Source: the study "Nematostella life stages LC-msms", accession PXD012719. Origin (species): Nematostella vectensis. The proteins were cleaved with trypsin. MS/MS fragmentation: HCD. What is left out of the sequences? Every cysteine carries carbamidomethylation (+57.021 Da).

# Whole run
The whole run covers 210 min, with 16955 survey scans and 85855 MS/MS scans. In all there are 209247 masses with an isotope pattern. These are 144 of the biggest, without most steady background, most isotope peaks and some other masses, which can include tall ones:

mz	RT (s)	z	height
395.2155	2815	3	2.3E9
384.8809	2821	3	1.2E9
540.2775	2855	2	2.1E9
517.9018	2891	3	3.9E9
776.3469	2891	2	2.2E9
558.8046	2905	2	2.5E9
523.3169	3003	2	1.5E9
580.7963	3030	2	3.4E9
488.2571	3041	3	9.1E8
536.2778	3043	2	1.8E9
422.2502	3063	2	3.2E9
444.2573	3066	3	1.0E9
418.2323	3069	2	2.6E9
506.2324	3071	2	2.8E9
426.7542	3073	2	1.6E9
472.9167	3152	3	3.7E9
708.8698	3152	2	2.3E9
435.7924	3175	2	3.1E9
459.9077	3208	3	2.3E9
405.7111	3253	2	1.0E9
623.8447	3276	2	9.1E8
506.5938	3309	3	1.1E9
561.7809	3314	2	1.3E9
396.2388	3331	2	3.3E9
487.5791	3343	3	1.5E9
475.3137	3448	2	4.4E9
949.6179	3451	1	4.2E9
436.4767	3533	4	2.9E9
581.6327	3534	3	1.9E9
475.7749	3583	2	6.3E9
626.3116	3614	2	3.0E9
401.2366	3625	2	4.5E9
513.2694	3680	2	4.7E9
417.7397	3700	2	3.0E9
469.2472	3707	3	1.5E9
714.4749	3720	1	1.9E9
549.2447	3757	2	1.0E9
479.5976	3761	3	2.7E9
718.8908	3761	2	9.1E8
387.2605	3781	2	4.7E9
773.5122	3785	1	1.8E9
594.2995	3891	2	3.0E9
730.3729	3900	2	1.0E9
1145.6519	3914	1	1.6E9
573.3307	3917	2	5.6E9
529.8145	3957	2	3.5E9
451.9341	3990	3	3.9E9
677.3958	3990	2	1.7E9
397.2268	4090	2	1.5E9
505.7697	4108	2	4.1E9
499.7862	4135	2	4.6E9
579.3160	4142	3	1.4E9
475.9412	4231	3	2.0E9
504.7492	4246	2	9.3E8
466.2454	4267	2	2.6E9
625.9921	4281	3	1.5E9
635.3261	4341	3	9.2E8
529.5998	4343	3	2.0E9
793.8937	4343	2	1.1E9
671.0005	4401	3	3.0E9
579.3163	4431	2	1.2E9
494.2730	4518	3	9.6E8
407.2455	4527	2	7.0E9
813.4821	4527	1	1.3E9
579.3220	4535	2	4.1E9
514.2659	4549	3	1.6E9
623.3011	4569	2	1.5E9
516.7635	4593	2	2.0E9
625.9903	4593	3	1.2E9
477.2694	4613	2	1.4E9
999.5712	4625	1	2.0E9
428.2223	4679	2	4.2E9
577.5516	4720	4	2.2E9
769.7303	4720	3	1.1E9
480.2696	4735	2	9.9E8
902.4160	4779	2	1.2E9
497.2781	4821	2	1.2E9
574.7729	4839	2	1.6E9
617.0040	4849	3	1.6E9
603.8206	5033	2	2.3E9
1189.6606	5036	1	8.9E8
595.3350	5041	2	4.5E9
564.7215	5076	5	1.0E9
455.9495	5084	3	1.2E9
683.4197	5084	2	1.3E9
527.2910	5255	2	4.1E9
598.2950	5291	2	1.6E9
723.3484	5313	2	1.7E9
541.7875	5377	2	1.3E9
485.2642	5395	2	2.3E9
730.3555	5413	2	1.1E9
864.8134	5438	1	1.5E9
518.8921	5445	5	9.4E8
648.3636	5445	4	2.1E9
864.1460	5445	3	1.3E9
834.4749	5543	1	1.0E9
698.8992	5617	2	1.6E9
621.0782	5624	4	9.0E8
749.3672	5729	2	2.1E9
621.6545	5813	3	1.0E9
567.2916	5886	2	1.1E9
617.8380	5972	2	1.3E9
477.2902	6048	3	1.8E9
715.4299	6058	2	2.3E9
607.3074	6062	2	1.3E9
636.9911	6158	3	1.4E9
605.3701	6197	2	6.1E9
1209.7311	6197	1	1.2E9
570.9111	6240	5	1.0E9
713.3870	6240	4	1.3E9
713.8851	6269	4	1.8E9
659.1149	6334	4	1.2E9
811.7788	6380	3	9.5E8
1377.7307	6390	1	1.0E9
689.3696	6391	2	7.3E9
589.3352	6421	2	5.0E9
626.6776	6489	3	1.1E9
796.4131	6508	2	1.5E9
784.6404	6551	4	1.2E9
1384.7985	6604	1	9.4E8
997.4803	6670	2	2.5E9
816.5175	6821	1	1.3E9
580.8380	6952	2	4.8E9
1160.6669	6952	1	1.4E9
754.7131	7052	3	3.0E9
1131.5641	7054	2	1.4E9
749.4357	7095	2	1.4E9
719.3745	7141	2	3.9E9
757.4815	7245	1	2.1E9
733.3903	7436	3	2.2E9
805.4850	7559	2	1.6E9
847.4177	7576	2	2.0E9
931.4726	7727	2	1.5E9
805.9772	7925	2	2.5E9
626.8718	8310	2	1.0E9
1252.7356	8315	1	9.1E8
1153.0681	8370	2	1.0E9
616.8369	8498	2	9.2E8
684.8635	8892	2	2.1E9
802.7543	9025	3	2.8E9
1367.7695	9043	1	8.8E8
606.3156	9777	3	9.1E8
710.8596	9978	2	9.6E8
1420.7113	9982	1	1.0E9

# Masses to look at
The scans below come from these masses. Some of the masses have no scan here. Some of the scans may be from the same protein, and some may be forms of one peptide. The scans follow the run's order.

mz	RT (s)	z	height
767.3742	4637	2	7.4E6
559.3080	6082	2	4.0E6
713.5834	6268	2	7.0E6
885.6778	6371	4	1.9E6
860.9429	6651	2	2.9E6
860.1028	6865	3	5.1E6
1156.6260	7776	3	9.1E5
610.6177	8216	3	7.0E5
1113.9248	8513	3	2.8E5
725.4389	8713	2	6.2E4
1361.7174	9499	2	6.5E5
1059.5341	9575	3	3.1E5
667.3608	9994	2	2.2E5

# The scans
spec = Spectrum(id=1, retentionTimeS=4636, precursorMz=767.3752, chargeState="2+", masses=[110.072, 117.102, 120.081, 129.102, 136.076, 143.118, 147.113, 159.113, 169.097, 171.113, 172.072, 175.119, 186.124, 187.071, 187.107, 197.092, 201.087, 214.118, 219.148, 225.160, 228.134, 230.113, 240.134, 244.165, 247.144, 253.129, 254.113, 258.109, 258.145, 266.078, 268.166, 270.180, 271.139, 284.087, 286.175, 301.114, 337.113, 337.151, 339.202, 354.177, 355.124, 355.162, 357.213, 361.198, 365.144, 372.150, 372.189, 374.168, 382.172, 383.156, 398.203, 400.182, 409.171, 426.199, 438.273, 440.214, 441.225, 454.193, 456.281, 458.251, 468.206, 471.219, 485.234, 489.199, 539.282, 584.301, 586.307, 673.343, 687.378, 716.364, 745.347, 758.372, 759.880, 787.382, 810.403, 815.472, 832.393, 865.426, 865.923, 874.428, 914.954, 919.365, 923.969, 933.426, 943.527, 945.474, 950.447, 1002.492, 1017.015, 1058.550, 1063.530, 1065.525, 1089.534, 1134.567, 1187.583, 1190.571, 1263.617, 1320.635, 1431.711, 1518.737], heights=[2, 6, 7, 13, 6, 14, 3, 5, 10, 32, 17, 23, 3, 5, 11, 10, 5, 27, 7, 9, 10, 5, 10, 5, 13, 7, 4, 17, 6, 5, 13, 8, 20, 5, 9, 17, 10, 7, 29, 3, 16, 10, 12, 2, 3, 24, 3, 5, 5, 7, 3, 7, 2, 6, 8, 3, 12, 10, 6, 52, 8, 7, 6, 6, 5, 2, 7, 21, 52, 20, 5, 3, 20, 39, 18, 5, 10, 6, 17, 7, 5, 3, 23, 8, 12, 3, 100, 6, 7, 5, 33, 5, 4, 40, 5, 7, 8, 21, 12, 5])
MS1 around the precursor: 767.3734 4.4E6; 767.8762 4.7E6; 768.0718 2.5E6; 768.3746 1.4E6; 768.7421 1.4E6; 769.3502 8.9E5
Proposed peptides:
* VNGEAIYNSQPWR - 99%
From: alpha-L-fucosidase (NEMVEDRAFT_v1g158453, A7RGT0)
Assigned peaks: imm(Y) at 136.076 | internal-NG at 172.072 | y1 at 175.119 | a2 at 186.124 | internal-GE at 187.071 | b2-NH3 at 197.092 | internal-EA at 201.087 | b2 at 214.118 | b3-H2O at 253.129 | b3-NH3 at 254.113 | internal-GEA at 258.109 | b3 at 271.139 | internal-NGE at 301.114 | y2 at 361.198 | internal-YNS at 365.144 | internal-NGEA at 372.150 | a4 at 372.189 | b4-H2O at 382.172 | b4-NH3 at 383.156 | b4 at 400.182 | y3-NH3 at 441.225 | b5-NH3 at 454.193 | y3 at 458.251 | b5 at 471.219 | b6 at 584.301 | y4 at 586.307 | y5 at 673.343 | prec-H2O^2 at 758.372 | y6 at 787.382 | y7-NH3 at 933.426 | y7 at 950.447 | y8 at 1063.530 | y9 at 1134.567 | y10 at 1263.617 | y11 at 1320.635

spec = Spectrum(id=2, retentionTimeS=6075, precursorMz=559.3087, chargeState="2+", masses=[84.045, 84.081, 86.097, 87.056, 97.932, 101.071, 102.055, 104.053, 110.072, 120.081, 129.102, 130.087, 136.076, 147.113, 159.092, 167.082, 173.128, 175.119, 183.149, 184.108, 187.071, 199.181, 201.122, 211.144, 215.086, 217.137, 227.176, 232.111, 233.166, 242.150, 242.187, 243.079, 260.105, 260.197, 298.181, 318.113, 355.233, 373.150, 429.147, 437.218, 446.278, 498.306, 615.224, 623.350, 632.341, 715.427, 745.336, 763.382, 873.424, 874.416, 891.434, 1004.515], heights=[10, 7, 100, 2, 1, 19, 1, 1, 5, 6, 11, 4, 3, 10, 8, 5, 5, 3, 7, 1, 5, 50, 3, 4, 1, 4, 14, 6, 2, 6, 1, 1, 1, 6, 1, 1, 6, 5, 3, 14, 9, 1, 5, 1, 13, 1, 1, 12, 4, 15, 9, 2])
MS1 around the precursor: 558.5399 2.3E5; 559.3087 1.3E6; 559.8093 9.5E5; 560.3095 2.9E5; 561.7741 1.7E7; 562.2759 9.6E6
Proposed peptides:
* LLQMGEWLK - 99%
From: alpha-L-fucosidase (NEMVEDRAFT_v1g158453, A7RGT0)
Assigned peaks: imm(E-H2O) at 84.045 | imm(K-NH3) at 84.081 | imm(L/I) at 86.097 | imm(Q) at 101.071 | imm(E) at 102.055 | imm(M) at 104.053 | y1-H2O at 129.102 | y1-NH3 at 130.087 | y1 at 147.113 | imm(W) at 159.092 | internal-GE at 187.071 | a2 at 199.181 | b2 at 227.176 | internal-QM-CO at 232.111 | internal-LQ at 242.150 | y2-H2O at 242.187 | internal-QM at 260.105 | y2 at 260.197 | internal-MGE at 318.113 | b3 at 355.233 | internal-GEW at 373.150 | y7-H2O^2 at 437.218 | y3 at 446.278 | y5 at 632.341 | y6 at 763.382 | y7-H2O at 873.424 | y7-NH3 at 874.416 | y7 at 891.434 | y8 at 1004.515

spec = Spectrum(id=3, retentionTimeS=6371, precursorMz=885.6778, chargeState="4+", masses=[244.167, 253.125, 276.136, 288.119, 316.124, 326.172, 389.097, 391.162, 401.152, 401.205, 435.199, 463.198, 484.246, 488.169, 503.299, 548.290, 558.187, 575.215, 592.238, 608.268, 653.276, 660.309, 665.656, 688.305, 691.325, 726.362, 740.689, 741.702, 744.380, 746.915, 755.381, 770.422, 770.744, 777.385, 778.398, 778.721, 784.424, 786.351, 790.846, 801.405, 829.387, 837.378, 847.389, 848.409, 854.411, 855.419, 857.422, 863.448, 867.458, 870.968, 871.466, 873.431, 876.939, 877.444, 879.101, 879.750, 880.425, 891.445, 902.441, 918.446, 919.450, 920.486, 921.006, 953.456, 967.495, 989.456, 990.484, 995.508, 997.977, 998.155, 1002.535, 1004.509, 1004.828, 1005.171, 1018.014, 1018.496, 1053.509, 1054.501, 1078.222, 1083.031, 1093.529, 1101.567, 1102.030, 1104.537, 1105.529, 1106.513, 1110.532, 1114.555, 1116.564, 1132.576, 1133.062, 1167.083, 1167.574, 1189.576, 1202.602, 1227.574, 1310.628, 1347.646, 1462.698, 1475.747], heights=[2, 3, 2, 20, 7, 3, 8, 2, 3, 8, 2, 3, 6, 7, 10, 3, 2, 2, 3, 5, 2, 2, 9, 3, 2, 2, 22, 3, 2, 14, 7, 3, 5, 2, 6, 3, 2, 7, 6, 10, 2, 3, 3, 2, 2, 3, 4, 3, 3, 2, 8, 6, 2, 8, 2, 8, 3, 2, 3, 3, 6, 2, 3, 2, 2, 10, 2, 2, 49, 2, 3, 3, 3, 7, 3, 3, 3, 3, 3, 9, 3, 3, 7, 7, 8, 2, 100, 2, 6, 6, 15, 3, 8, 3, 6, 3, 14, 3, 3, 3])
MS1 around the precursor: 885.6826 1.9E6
Proposed peptides:
* SNNFELTLSEAIPQPNAHLDKDWYHDNLTR with an M+1 precursor - 90%
From: Phosphoinositide phospholipase C (NEMVEDRAFT_v1g124290, A7SMY6)
Assigned peaks: internal-SEA at 288.119 | b3 at 316.124 | internal-NFE at 391.162 | internal-LSEA at 401.205 | a4 at 435.199 | b4 at 463.198 | y4 at 503.299 | b5-NH3 at 575.215 | b5 at 592.238 | y16^3 at 665.656 | b6-NH3 at 688.305 | y18^3 at 740.689 | y6 at 755.381 | y19^3 at 778.398 | y13-NH3^2 at 848.409 | b8-NH3 at 902.441 | y7 at 918.446 | b8 at 919.450 | b9-NH3 at 989.456 | y16^2 at 997.977 | y17-NH3^2 at 1053.509 | y18-NH3^2 at 1102.030 | y8 at 1104.537 | y18^2 at 1110.532 | y19^2 at 1167.083 | y20^2 at 1202.602 | y22^2 at 1310.628 | y10 at 1347.646 | y11 at 1462.698

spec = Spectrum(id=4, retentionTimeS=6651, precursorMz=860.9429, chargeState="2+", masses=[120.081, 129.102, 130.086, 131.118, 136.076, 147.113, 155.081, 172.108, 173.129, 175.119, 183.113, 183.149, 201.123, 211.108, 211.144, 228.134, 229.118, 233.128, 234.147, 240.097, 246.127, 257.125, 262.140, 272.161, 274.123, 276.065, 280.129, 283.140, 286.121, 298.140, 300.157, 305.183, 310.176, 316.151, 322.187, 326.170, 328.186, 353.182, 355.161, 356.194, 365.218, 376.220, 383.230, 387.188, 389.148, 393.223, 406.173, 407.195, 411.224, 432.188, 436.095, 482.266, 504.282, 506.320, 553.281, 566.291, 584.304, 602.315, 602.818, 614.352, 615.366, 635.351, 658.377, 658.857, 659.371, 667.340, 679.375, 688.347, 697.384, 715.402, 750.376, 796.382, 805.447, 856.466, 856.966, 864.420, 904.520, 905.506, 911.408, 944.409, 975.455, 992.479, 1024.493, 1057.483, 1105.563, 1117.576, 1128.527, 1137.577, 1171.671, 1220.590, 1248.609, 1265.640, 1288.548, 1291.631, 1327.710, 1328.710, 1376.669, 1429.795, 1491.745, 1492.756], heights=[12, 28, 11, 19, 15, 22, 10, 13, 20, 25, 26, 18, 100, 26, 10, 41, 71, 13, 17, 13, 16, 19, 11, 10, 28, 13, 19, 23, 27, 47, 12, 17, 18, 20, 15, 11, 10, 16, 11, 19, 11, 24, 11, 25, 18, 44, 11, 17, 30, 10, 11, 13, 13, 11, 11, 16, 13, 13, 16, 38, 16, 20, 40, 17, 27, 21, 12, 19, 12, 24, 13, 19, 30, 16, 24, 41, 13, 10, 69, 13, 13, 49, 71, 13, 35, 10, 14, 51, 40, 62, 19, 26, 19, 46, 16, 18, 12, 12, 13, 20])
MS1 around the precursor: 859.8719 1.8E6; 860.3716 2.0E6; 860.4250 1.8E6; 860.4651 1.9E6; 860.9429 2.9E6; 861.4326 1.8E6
Proposed peptides:
* EVVQQLIDEYQAASK - 99%
From: Tubulin gamma chain (NEMVEDRAFT_v1g173802, A7SSE3)
Assigned peaks: y1-H2O at 129.102 | y1-NH3 at 130.086 | imm(Y) at 136.076 | y1 at 147.113 | a2 at 201.123 | b2-H2O at 211.108 | b2 at 229.118 | y2 at 234.147 | y3 at 305.183 | b3-H2O at 310.176 | b3 at 328.186 | internal-VQQ at 356.194 | y4 at 376.220 | y5 at 504.282 | b5-H2O at 566.291 | b5 at 584.304 | y6 at 667.340 | b6-H2O at 679.375 | y12-H2O^2 at 688.347 | b6 at 697.384 | y7 at 796.382 | y8 at 911.408 | y9 at 1024.493 | y10 at 1137.577 | y11-NH3 at 1248.609 | y11 at 1265.640 | y12-NH3 at 1376.669 | y13 at 1492.756

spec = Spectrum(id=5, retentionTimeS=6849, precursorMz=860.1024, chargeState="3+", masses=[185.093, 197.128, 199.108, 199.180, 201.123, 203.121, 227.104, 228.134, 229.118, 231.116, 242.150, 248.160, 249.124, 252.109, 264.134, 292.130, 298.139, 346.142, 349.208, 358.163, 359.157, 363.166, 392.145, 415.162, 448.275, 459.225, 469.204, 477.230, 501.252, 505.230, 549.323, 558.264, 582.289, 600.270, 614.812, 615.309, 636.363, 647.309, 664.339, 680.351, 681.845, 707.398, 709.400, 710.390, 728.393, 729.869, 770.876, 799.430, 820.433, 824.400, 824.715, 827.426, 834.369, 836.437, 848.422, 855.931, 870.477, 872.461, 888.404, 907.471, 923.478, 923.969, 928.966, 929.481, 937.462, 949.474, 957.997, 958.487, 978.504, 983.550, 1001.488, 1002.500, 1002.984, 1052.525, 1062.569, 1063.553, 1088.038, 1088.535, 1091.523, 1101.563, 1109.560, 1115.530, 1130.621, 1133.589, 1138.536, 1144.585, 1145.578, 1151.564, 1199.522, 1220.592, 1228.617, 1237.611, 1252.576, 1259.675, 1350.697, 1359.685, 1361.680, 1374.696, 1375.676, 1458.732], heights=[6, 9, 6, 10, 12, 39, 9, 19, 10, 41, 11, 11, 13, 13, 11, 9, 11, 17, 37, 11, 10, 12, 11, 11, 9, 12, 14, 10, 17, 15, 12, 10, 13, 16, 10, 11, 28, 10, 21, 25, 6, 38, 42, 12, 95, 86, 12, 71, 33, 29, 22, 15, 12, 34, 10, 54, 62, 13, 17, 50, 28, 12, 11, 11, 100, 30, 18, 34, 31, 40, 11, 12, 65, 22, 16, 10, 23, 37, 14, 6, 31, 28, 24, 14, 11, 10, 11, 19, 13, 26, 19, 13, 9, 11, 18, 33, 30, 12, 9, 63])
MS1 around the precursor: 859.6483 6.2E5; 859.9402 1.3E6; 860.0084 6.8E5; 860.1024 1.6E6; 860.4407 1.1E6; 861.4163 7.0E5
Proposed peptides:
* NHCYISILNIIQGEVDPTQVHK - 90%
From: Tubulin gamma chain (NEMVEDRAFT_v1g173802, A7SSE3)
Assigned peaks: b2 at 252.109 | b8^2 at 501.252 | b9^2 at 558.264 | b10^2 at 614.812 | b10^2 M+1 at 615.309 | y6 at 709.400 | b7 at 888.404 | b8 at 1001.488 | b8 M+1 at 1002.500 | y9 at 1052.525 | y10 at 1109.560 | b9 at 1115.530 | y11-NH3 at 1220.592 | b10 at 1228.617 | y11 at 1237.611 | y12 at 1350.697

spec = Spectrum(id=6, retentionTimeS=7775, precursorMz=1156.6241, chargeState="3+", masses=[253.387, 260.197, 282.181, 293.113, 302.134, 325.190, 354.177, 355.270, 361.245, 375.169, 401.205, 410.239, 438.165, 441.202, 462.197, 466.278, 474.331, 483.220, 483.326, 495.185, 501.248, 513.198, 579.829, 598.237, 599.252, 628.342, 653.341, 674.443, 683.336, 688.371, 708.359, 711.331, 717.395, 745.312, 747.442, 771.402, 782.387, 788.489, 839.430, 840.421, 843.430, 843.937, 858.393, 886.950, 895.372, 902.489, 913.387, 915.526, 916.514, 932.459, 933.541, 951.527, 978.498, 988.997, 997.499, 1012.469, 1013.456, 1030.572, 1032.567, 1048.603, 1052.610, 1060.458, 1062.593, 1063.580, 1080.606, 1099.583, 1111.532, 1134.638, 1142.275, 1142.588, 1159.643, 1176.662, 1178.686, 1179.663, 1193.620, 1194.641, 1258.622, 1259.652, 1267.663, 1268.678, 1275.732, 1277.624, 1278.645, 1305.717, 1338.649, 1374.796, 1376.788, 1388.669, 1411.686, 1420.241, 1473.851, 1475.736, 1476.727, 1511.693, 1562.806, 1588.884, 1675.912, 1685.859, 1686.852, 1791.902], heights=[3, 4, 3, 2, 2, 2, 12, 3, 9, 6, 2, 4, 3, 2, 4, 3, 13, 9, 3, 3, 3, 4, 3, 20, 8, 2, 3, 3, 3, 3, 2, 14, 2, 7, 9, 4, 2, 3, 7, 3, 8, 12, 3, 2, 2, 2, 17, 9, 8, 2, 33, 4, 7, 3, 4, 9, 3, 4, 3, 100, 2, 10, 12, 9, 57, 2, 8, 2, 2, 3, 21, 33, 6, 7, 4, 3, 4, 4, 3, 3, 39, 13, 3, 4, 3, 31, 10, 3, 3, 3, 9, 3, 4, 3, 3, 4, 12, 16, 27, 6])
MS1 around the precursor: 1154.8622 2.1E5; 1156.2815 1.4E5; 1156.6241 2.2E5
Proposed peptides:
* KLIQTYSVFPQQEDISDVVVQPYNSILTLK with an M+2 precursor - 99%
From: Tubulin gamma chain (NEMVEDRAFT_v1g173802, A7SSE3)
Assigned peaks: y2 at 260.197 | internal-SDV at 302.134 | internal-PQQ at 354.177 | b3 at 355.270 | y3 at 361.245 | internal-PYN at 375.169 | internal-SDVV at 401.205 | internal-PYNS at 462.197 | y4 at 474.331 | internal-PQQE at 483.220 | b4 at 483.326 | internal-FPQQ at 501.248 | y10-H2O^2 at 579.829 | y6 at 674.443 | internal-PYNSIL at 688.371 | internal-PQQEDI at 711.331 | b12^2 at 717.395 | b6 at 747.442 | y7 at 788.489 | b14^2 at 839.430 | b15-H2O^2 at 886.950 | b8-H2O at 915.526 | b8-NH3 at 916.514 | b8 at 933.541 | y9 at 1048.603 | a9 at 1052.610 | b9-H2O at 1062.593 | b9-NH3 at 1063.580 | b9 at 1080.606 | b10-H2O at 1159.643 | y10 at 1176.662 | y21^2 at 1193.620 | y11 at 1275.732 | b11 at 1305.717 | y12 at 1374.796 | y13 at 1473.851 | b13 at 1562.806 | y14 at 1588.884 | y15 at 1675.912

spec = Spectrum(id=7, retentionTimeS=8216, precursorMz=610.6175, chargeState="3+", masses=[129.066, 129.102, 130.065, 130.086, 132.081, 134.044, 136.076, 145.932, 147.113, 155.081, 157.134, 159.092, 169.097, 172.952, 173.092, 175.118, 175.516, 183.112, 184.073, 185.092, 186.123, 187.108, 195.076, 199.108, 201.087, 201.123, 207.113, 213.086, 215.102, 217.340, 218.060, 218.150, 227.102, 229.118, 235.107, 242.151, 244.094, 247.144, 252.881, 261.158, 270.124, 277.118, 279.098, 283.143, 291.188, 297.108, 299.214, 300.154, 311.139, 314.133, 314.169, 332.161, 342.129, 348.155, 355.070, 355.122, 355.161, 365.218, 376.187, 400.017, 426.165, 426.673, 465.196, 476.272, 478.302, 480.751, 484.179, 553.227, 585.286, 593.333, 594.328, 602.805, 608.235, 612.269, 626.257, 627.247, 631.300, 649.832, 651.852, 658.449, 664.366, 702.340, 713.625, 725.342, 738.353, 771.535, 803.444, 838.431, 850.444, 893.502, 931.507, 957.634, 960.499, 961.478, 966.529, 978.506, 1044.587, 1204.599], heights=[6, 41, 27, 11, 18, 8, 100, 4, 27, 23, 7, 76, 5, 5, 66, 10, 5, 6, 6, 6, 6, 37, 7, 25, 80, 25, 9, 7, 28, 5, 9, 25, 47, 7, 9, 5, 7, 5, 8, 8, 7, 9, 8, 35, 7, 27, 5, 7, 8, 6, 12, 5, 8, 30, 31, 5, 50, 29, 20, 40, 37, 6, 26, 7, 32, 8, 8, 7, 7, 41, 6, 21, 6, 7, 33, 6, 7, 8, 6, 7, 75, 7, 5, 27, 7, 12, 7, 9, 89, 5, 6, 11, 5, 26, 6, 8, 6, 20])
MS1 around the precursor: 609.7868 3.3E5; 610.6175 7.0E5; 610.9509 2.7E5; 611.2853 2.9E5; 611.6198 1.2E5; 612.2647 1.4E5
Proposed peptides:
* AEFYDPEQWADLFAK - 99%
From: alpha-L-fucosidase (NEMVEDRAFT_v1g158453, A7RGT0)
Assigned peaks: y1-H2O at 129.102 | y1-NH3 at 130.086 | imm(Y) at 136.076 | y1 at 147.113 | imm(W) at 159.092 | a2 at 173.092 | y3^2 at 183.112 | internal-DP-CO at 185.092 | internal-PE-CO at 199.108 | b2 at 201.087 | y2-NH3 at 201.123 | internal-DP at 213.086 | y2 at 218.150 | internal-PE at 227.102 | internal-DL at 229.118 | internal-LF at 261.158 | internal-EF at 277.118 | internal-YD at 279.098 | internal-FY-CO at 283.143 | internal-ADL at 300.154 | internal-FY at 311.139 | internal-DPE at 342.129 | b3 at 348.155 | internal-PEQ at 355.161 | y3 at 365.218 | internal-DLF at 376.187 | internal-FYD at 426.165 | y4 at 478.302 | y8-H2O^2 at 480.751 | y5 at 593.333 | y10^2 at 602.805 | b5-H2O at 608.235 | y6 at 664.366 | y7 at 850.444 | y8-H2O at 960.499 | y8-NH3 at 961.478 | y8 at 978.506 | y10 at 1204.599

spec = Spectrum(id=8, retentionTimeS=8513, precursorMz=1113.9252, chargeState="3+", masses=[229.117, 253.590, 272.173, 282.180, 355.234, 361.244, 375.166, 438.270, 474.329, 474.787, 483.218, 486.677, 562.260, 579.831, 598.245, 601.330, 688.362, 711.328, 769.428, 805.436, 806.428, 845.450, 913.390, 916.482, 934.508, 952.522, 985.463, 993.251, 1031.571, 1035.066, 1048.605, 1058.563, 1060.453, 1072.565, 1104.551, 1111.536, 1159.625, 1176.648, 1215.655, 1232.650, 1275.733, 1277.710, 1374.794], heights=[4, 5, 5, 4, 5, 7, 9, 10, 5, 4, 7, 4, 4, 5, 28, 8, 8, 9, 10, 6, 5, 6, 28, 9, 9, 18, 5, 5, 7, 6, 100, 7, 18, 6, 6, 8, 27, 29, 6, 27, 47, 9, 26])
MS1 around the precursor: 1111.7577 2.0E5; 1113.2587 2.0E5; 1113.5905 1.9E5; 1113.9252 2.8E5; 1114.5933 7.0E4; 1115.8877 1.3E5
Proposed peptides:
* LIQTYSVFPQQEDISDVVVQPYNSILTLK with an M+2 precursor - 80%
* LIQTYSVFPQ[+0.9840]QEDISDVVVQPYNSILTLK with an M+1 precursor - 5%
Either deamidation, or the instrument picked a heavier isotope.
From: Tubulin gamma chain (NEMVEDRAFT_v1g173802, A7SSE3)
Assigned peaks for the leading candidate: internal-DI at 229.117 | b3 at 355.234 | y3 at 361.244 | internal-PYN at 375.166 | b4-H2O at 438.270 | y4 at 474.329 | internal-PQQE at 483.218 | y10-H2O^2 at 579.831 | internal-PQQED at 598.245 | b5-H2O at 601.330 | b6-H2O at 688.362 | internal-PQQEDI at 711.328 | b7 at 805.436 | b8-H2O at 934.508 | b8 at 952.522 | b9-H2O at 1031.571 | y9 at 1048.605 | y19-NH3^2 at 1072.565 | b10-H2O at 1159.625 | y10 at 1176.648 | y11 at 1275.733 | y12 at 1374.794

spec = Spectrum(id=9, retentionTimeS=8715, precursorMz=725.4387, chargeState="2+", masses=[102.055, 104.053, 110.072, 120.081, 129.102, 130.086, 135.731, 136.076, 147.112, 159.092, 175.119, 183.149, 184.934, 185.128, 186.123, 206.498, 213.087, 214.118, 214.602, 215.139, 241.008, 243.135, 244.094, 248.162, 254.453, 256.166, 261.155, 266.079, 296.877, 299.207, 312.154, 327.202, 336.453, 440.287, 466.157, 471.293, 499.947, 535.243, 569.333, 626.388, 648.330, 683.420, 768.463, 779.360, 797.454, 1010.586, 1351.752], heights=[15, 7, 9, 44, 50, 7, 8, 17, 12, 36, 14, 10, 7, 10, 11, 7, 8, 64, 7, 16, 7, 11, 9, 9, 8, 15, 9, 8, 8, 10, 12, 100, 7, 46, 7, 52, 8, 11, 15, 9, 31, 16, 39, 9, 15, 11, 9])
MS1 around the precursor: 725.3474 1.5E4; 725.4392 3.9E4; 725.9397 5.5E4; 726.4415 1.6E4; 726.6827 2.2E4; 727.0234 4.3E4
Proposed peptides:
* [+43.0058]-GILIEIPSIPINK - 90%
From: alpha-L-fucosidase (NEMVEDRAFT_v1g158453, A7RGT0)
Assigned peaks: imm(E) at 102.055 | y1-H2O at 129.102 | y1-NH3 at 130.086 | y1 at 147.112 | a2 at 186.123 | b2 at 214.118 | internal-IE-CO at 215.139 | internal-IE at 243.135 | y2 at 261.155 | a3 at 299.207 | b3 at 327.202 | b4 at 440.287 | y4 at 471.293 | b5 at 569.333 | y7 at 768.463 | y9 at 1010.586

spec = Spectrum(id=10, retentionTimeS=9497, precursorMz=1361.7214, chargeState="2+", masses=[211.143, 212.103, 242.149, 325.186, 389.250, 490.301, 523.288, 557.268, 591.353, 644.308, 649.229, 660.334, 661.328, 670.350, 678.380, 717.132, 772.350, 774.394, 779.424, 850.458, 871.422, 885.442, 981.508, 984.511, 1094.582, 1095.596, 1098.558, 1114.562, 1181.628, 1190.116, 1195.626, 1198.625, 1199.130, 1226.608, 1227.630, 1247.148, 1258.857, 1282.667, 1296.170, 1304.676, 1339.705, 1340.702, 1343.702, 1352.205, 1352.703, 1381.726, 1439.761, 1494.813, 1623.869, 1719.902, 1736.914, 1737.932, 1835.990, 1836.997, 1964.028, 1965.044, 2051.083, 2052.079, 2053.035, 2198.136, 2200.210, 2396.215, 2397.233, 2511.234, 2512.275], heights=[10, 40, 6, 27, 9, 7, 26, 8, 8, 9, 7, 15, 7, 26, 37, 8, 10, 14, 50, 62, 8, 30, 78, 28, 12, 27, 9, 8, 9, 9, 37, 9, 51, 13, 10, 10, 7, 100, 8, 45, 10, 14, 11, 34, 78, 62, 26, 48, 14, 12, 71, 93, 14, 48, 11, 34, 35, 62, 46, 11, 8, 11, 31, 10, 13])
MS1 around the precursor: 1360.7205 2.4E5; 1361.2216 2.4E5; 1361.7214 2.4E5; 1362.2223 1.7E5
Proposed peptides:
* IPNPTFSQVNQLVSTIMATSTTTLR with an M+2 precursor - 99%
From: Tubulin gamma chain (NEMVEDRAFT_v1g173802, A7SSE3)
Assigned peaks: b2 at 211.143 | internal-PN at 212.103 | internal-QL at 242.149 | b3 at 325.186 | y3 at 389.250 | y4 at 490.301 | b5 at 523.288 | internal-PNPTF at 557.268 | y5 at 591.353 | internal-PTFSQV at 660.334 | b6 at 670.350 | y6 at 678.380 | y7 at 779.424 | y8 at 850.458 | b8 at 885.442 | y9 at 981.508 | b9 at 984.511 | y10 at 1094.582 | b10 at 1098.558 | y22-NH3^2 at 1190.116 | y11 at 1195.626 | y22^2 at 1198.625 | y22^2 M+1 at 1199.130 | b11 at 1226.608 | y23-NH3^2 at 1247.148 | y12 at 1282.667 | b12 at 1339.705 | b12 M+1 at 1340.702 | prec-NH3^2 at 1352.205 | prec-NH3^2 M+1 at 1352.703 | y13 at 1381.726 | y14 at 1494.813 | y16-NH3 at 1719.902 | y16 at 1736.914 | y16 M+1 at 1737.932 | y17 at 1835.990 | y17 M+1 at 1836.997 | y18 at 1964.028 | y18 M+1 at 1965.044 | y19 at 2051.083 | y19 M+1 at 2052.079 | y20 at 2198.136 | y22 at 2396.215 | y22 M+1 at 2397.233

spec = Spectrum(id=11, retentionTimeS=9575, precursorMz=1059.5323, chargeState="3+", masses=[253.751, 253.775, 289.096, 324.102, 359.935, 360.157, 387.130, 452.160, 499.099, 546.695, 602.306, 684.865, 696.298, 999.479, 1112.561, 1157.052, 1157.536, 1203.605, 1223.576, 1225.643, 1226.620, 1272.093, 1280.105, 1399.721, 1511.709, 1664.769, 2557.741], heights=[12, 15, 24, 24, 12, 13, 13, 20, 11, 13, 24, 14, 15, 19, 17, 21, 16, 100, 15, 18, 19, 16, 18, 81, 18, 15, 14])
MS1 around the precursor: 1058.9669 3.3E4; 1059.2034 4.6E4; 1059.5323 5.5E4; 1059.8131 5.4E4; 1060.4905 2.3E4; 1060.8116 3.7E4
Proposed peptides:
* QNIAQELSDLIVYCQPVPFDIENLGNGK with an M+2 precursor - 60%
From: Phosphoinositide phospholipase C (NEMVEDRAFT_v1g124290, A7SMY6), if the peptide is right
Assigned peaks: internal-CQ at 289.096 | internal-YC at 324.102 | internal-PFD at 360.157 | internal-YCQ at 452.160 | y11^2 at 602.306 | b9 at 999.479 | b10 at 1112.561 | y11 at 1203.605 | b11 at 1225.643 | y13 at 1399.721

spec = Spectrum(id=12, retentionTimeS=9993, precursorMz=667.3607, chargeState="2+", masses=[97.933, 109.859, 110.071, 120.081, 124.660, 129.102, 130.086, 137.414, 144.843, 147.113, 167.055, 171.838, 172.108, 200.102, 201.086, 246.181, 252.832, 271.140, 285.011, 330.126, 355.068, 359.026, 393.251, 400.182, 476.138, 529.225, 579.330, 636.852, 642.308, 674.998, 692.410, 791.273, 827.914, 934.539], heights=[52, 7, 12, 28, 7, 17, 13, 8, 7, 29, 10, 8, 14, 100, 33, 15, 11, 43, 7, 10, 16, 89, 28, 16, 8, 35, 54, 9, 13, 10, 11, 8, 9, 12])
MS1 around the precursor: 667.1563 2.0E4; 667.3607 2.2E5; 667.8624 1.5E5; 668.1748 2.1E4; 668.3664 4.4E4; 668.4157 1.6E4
Proposed peptides: not identified

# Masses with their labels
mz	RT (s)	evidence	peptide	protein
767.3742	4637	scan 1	VNGEAIYNSQPWR	alpha-L-fucosidase (A7RGT0)
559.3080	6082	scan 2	LLQMGEWLK	alpha-L-fucosidase (A7RGT0)
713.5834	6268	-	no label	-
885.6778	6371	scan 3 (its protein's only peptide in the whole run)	SNNFELTLSEAIPQPNAHLDKDWYHDNLTR with an M+1 precursor	Phosphoinositide phospholipase C (A7SMY6) (rests on one peptide)
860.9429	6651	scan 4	EVVQQLIDEYQAASK	Tubulin gamma chain (A7SSE3)
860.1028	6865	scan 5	NHCYISILNIIQGEVDPTQVHK	Tubulin gamma chain (A7SSE3)
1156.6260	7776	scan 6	KLIQTYSVFPQQEDISDVVVQPYNSILTLK with an M+2 precursor	Tubulin gamma chain (A7SSE3)
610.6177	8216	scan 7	AEFYDPEQWADLFAK	alpha-L-fucosidase (A7RGT0)
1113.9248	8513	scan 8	LIQTYSVFPQQEDISDVVVQPYNSILTLK with an M+2 precursor (uncertain)	Tubulin gamma chain (A7SSE3)
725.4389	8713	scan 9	[+43.0058]-GILIEIPSIPINK	alpha-L-fucosidase (A7RGT0)
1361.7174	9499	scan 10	IPNPTFSQVNQLVSTIMATSTTTLR with an M+2 precursor	Tubulin gamma chain (A7SSE3)
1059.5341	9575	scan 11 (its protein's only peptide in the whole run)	QNIAQELSDLIVYCQPVPFDIENLGNGK with an M+2 precursor (uncertain)	Phosphoinositide phospholipase C (A7SMY6), if the peptide is right (rests on one peptide)
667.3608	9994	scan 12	no label	-

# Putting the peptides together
- Scans 1, 2, 7 and 9: 4 peptides of alpha-L-fucosidase (NEMVEDRAFT_v1g158453, A7RGT0). These scans cover residues 98-112, 341-362 and 428-440 of its 455 residues.
- Scans 4, 5, 6, 8 and 10: 5 peptides of Tubulin gamma chain (NEMVEDRAFT_v1g173802, A7SSE3). These scans cover residues 164-193, 220-244, 314-335 and 426-440 of its 463 residues.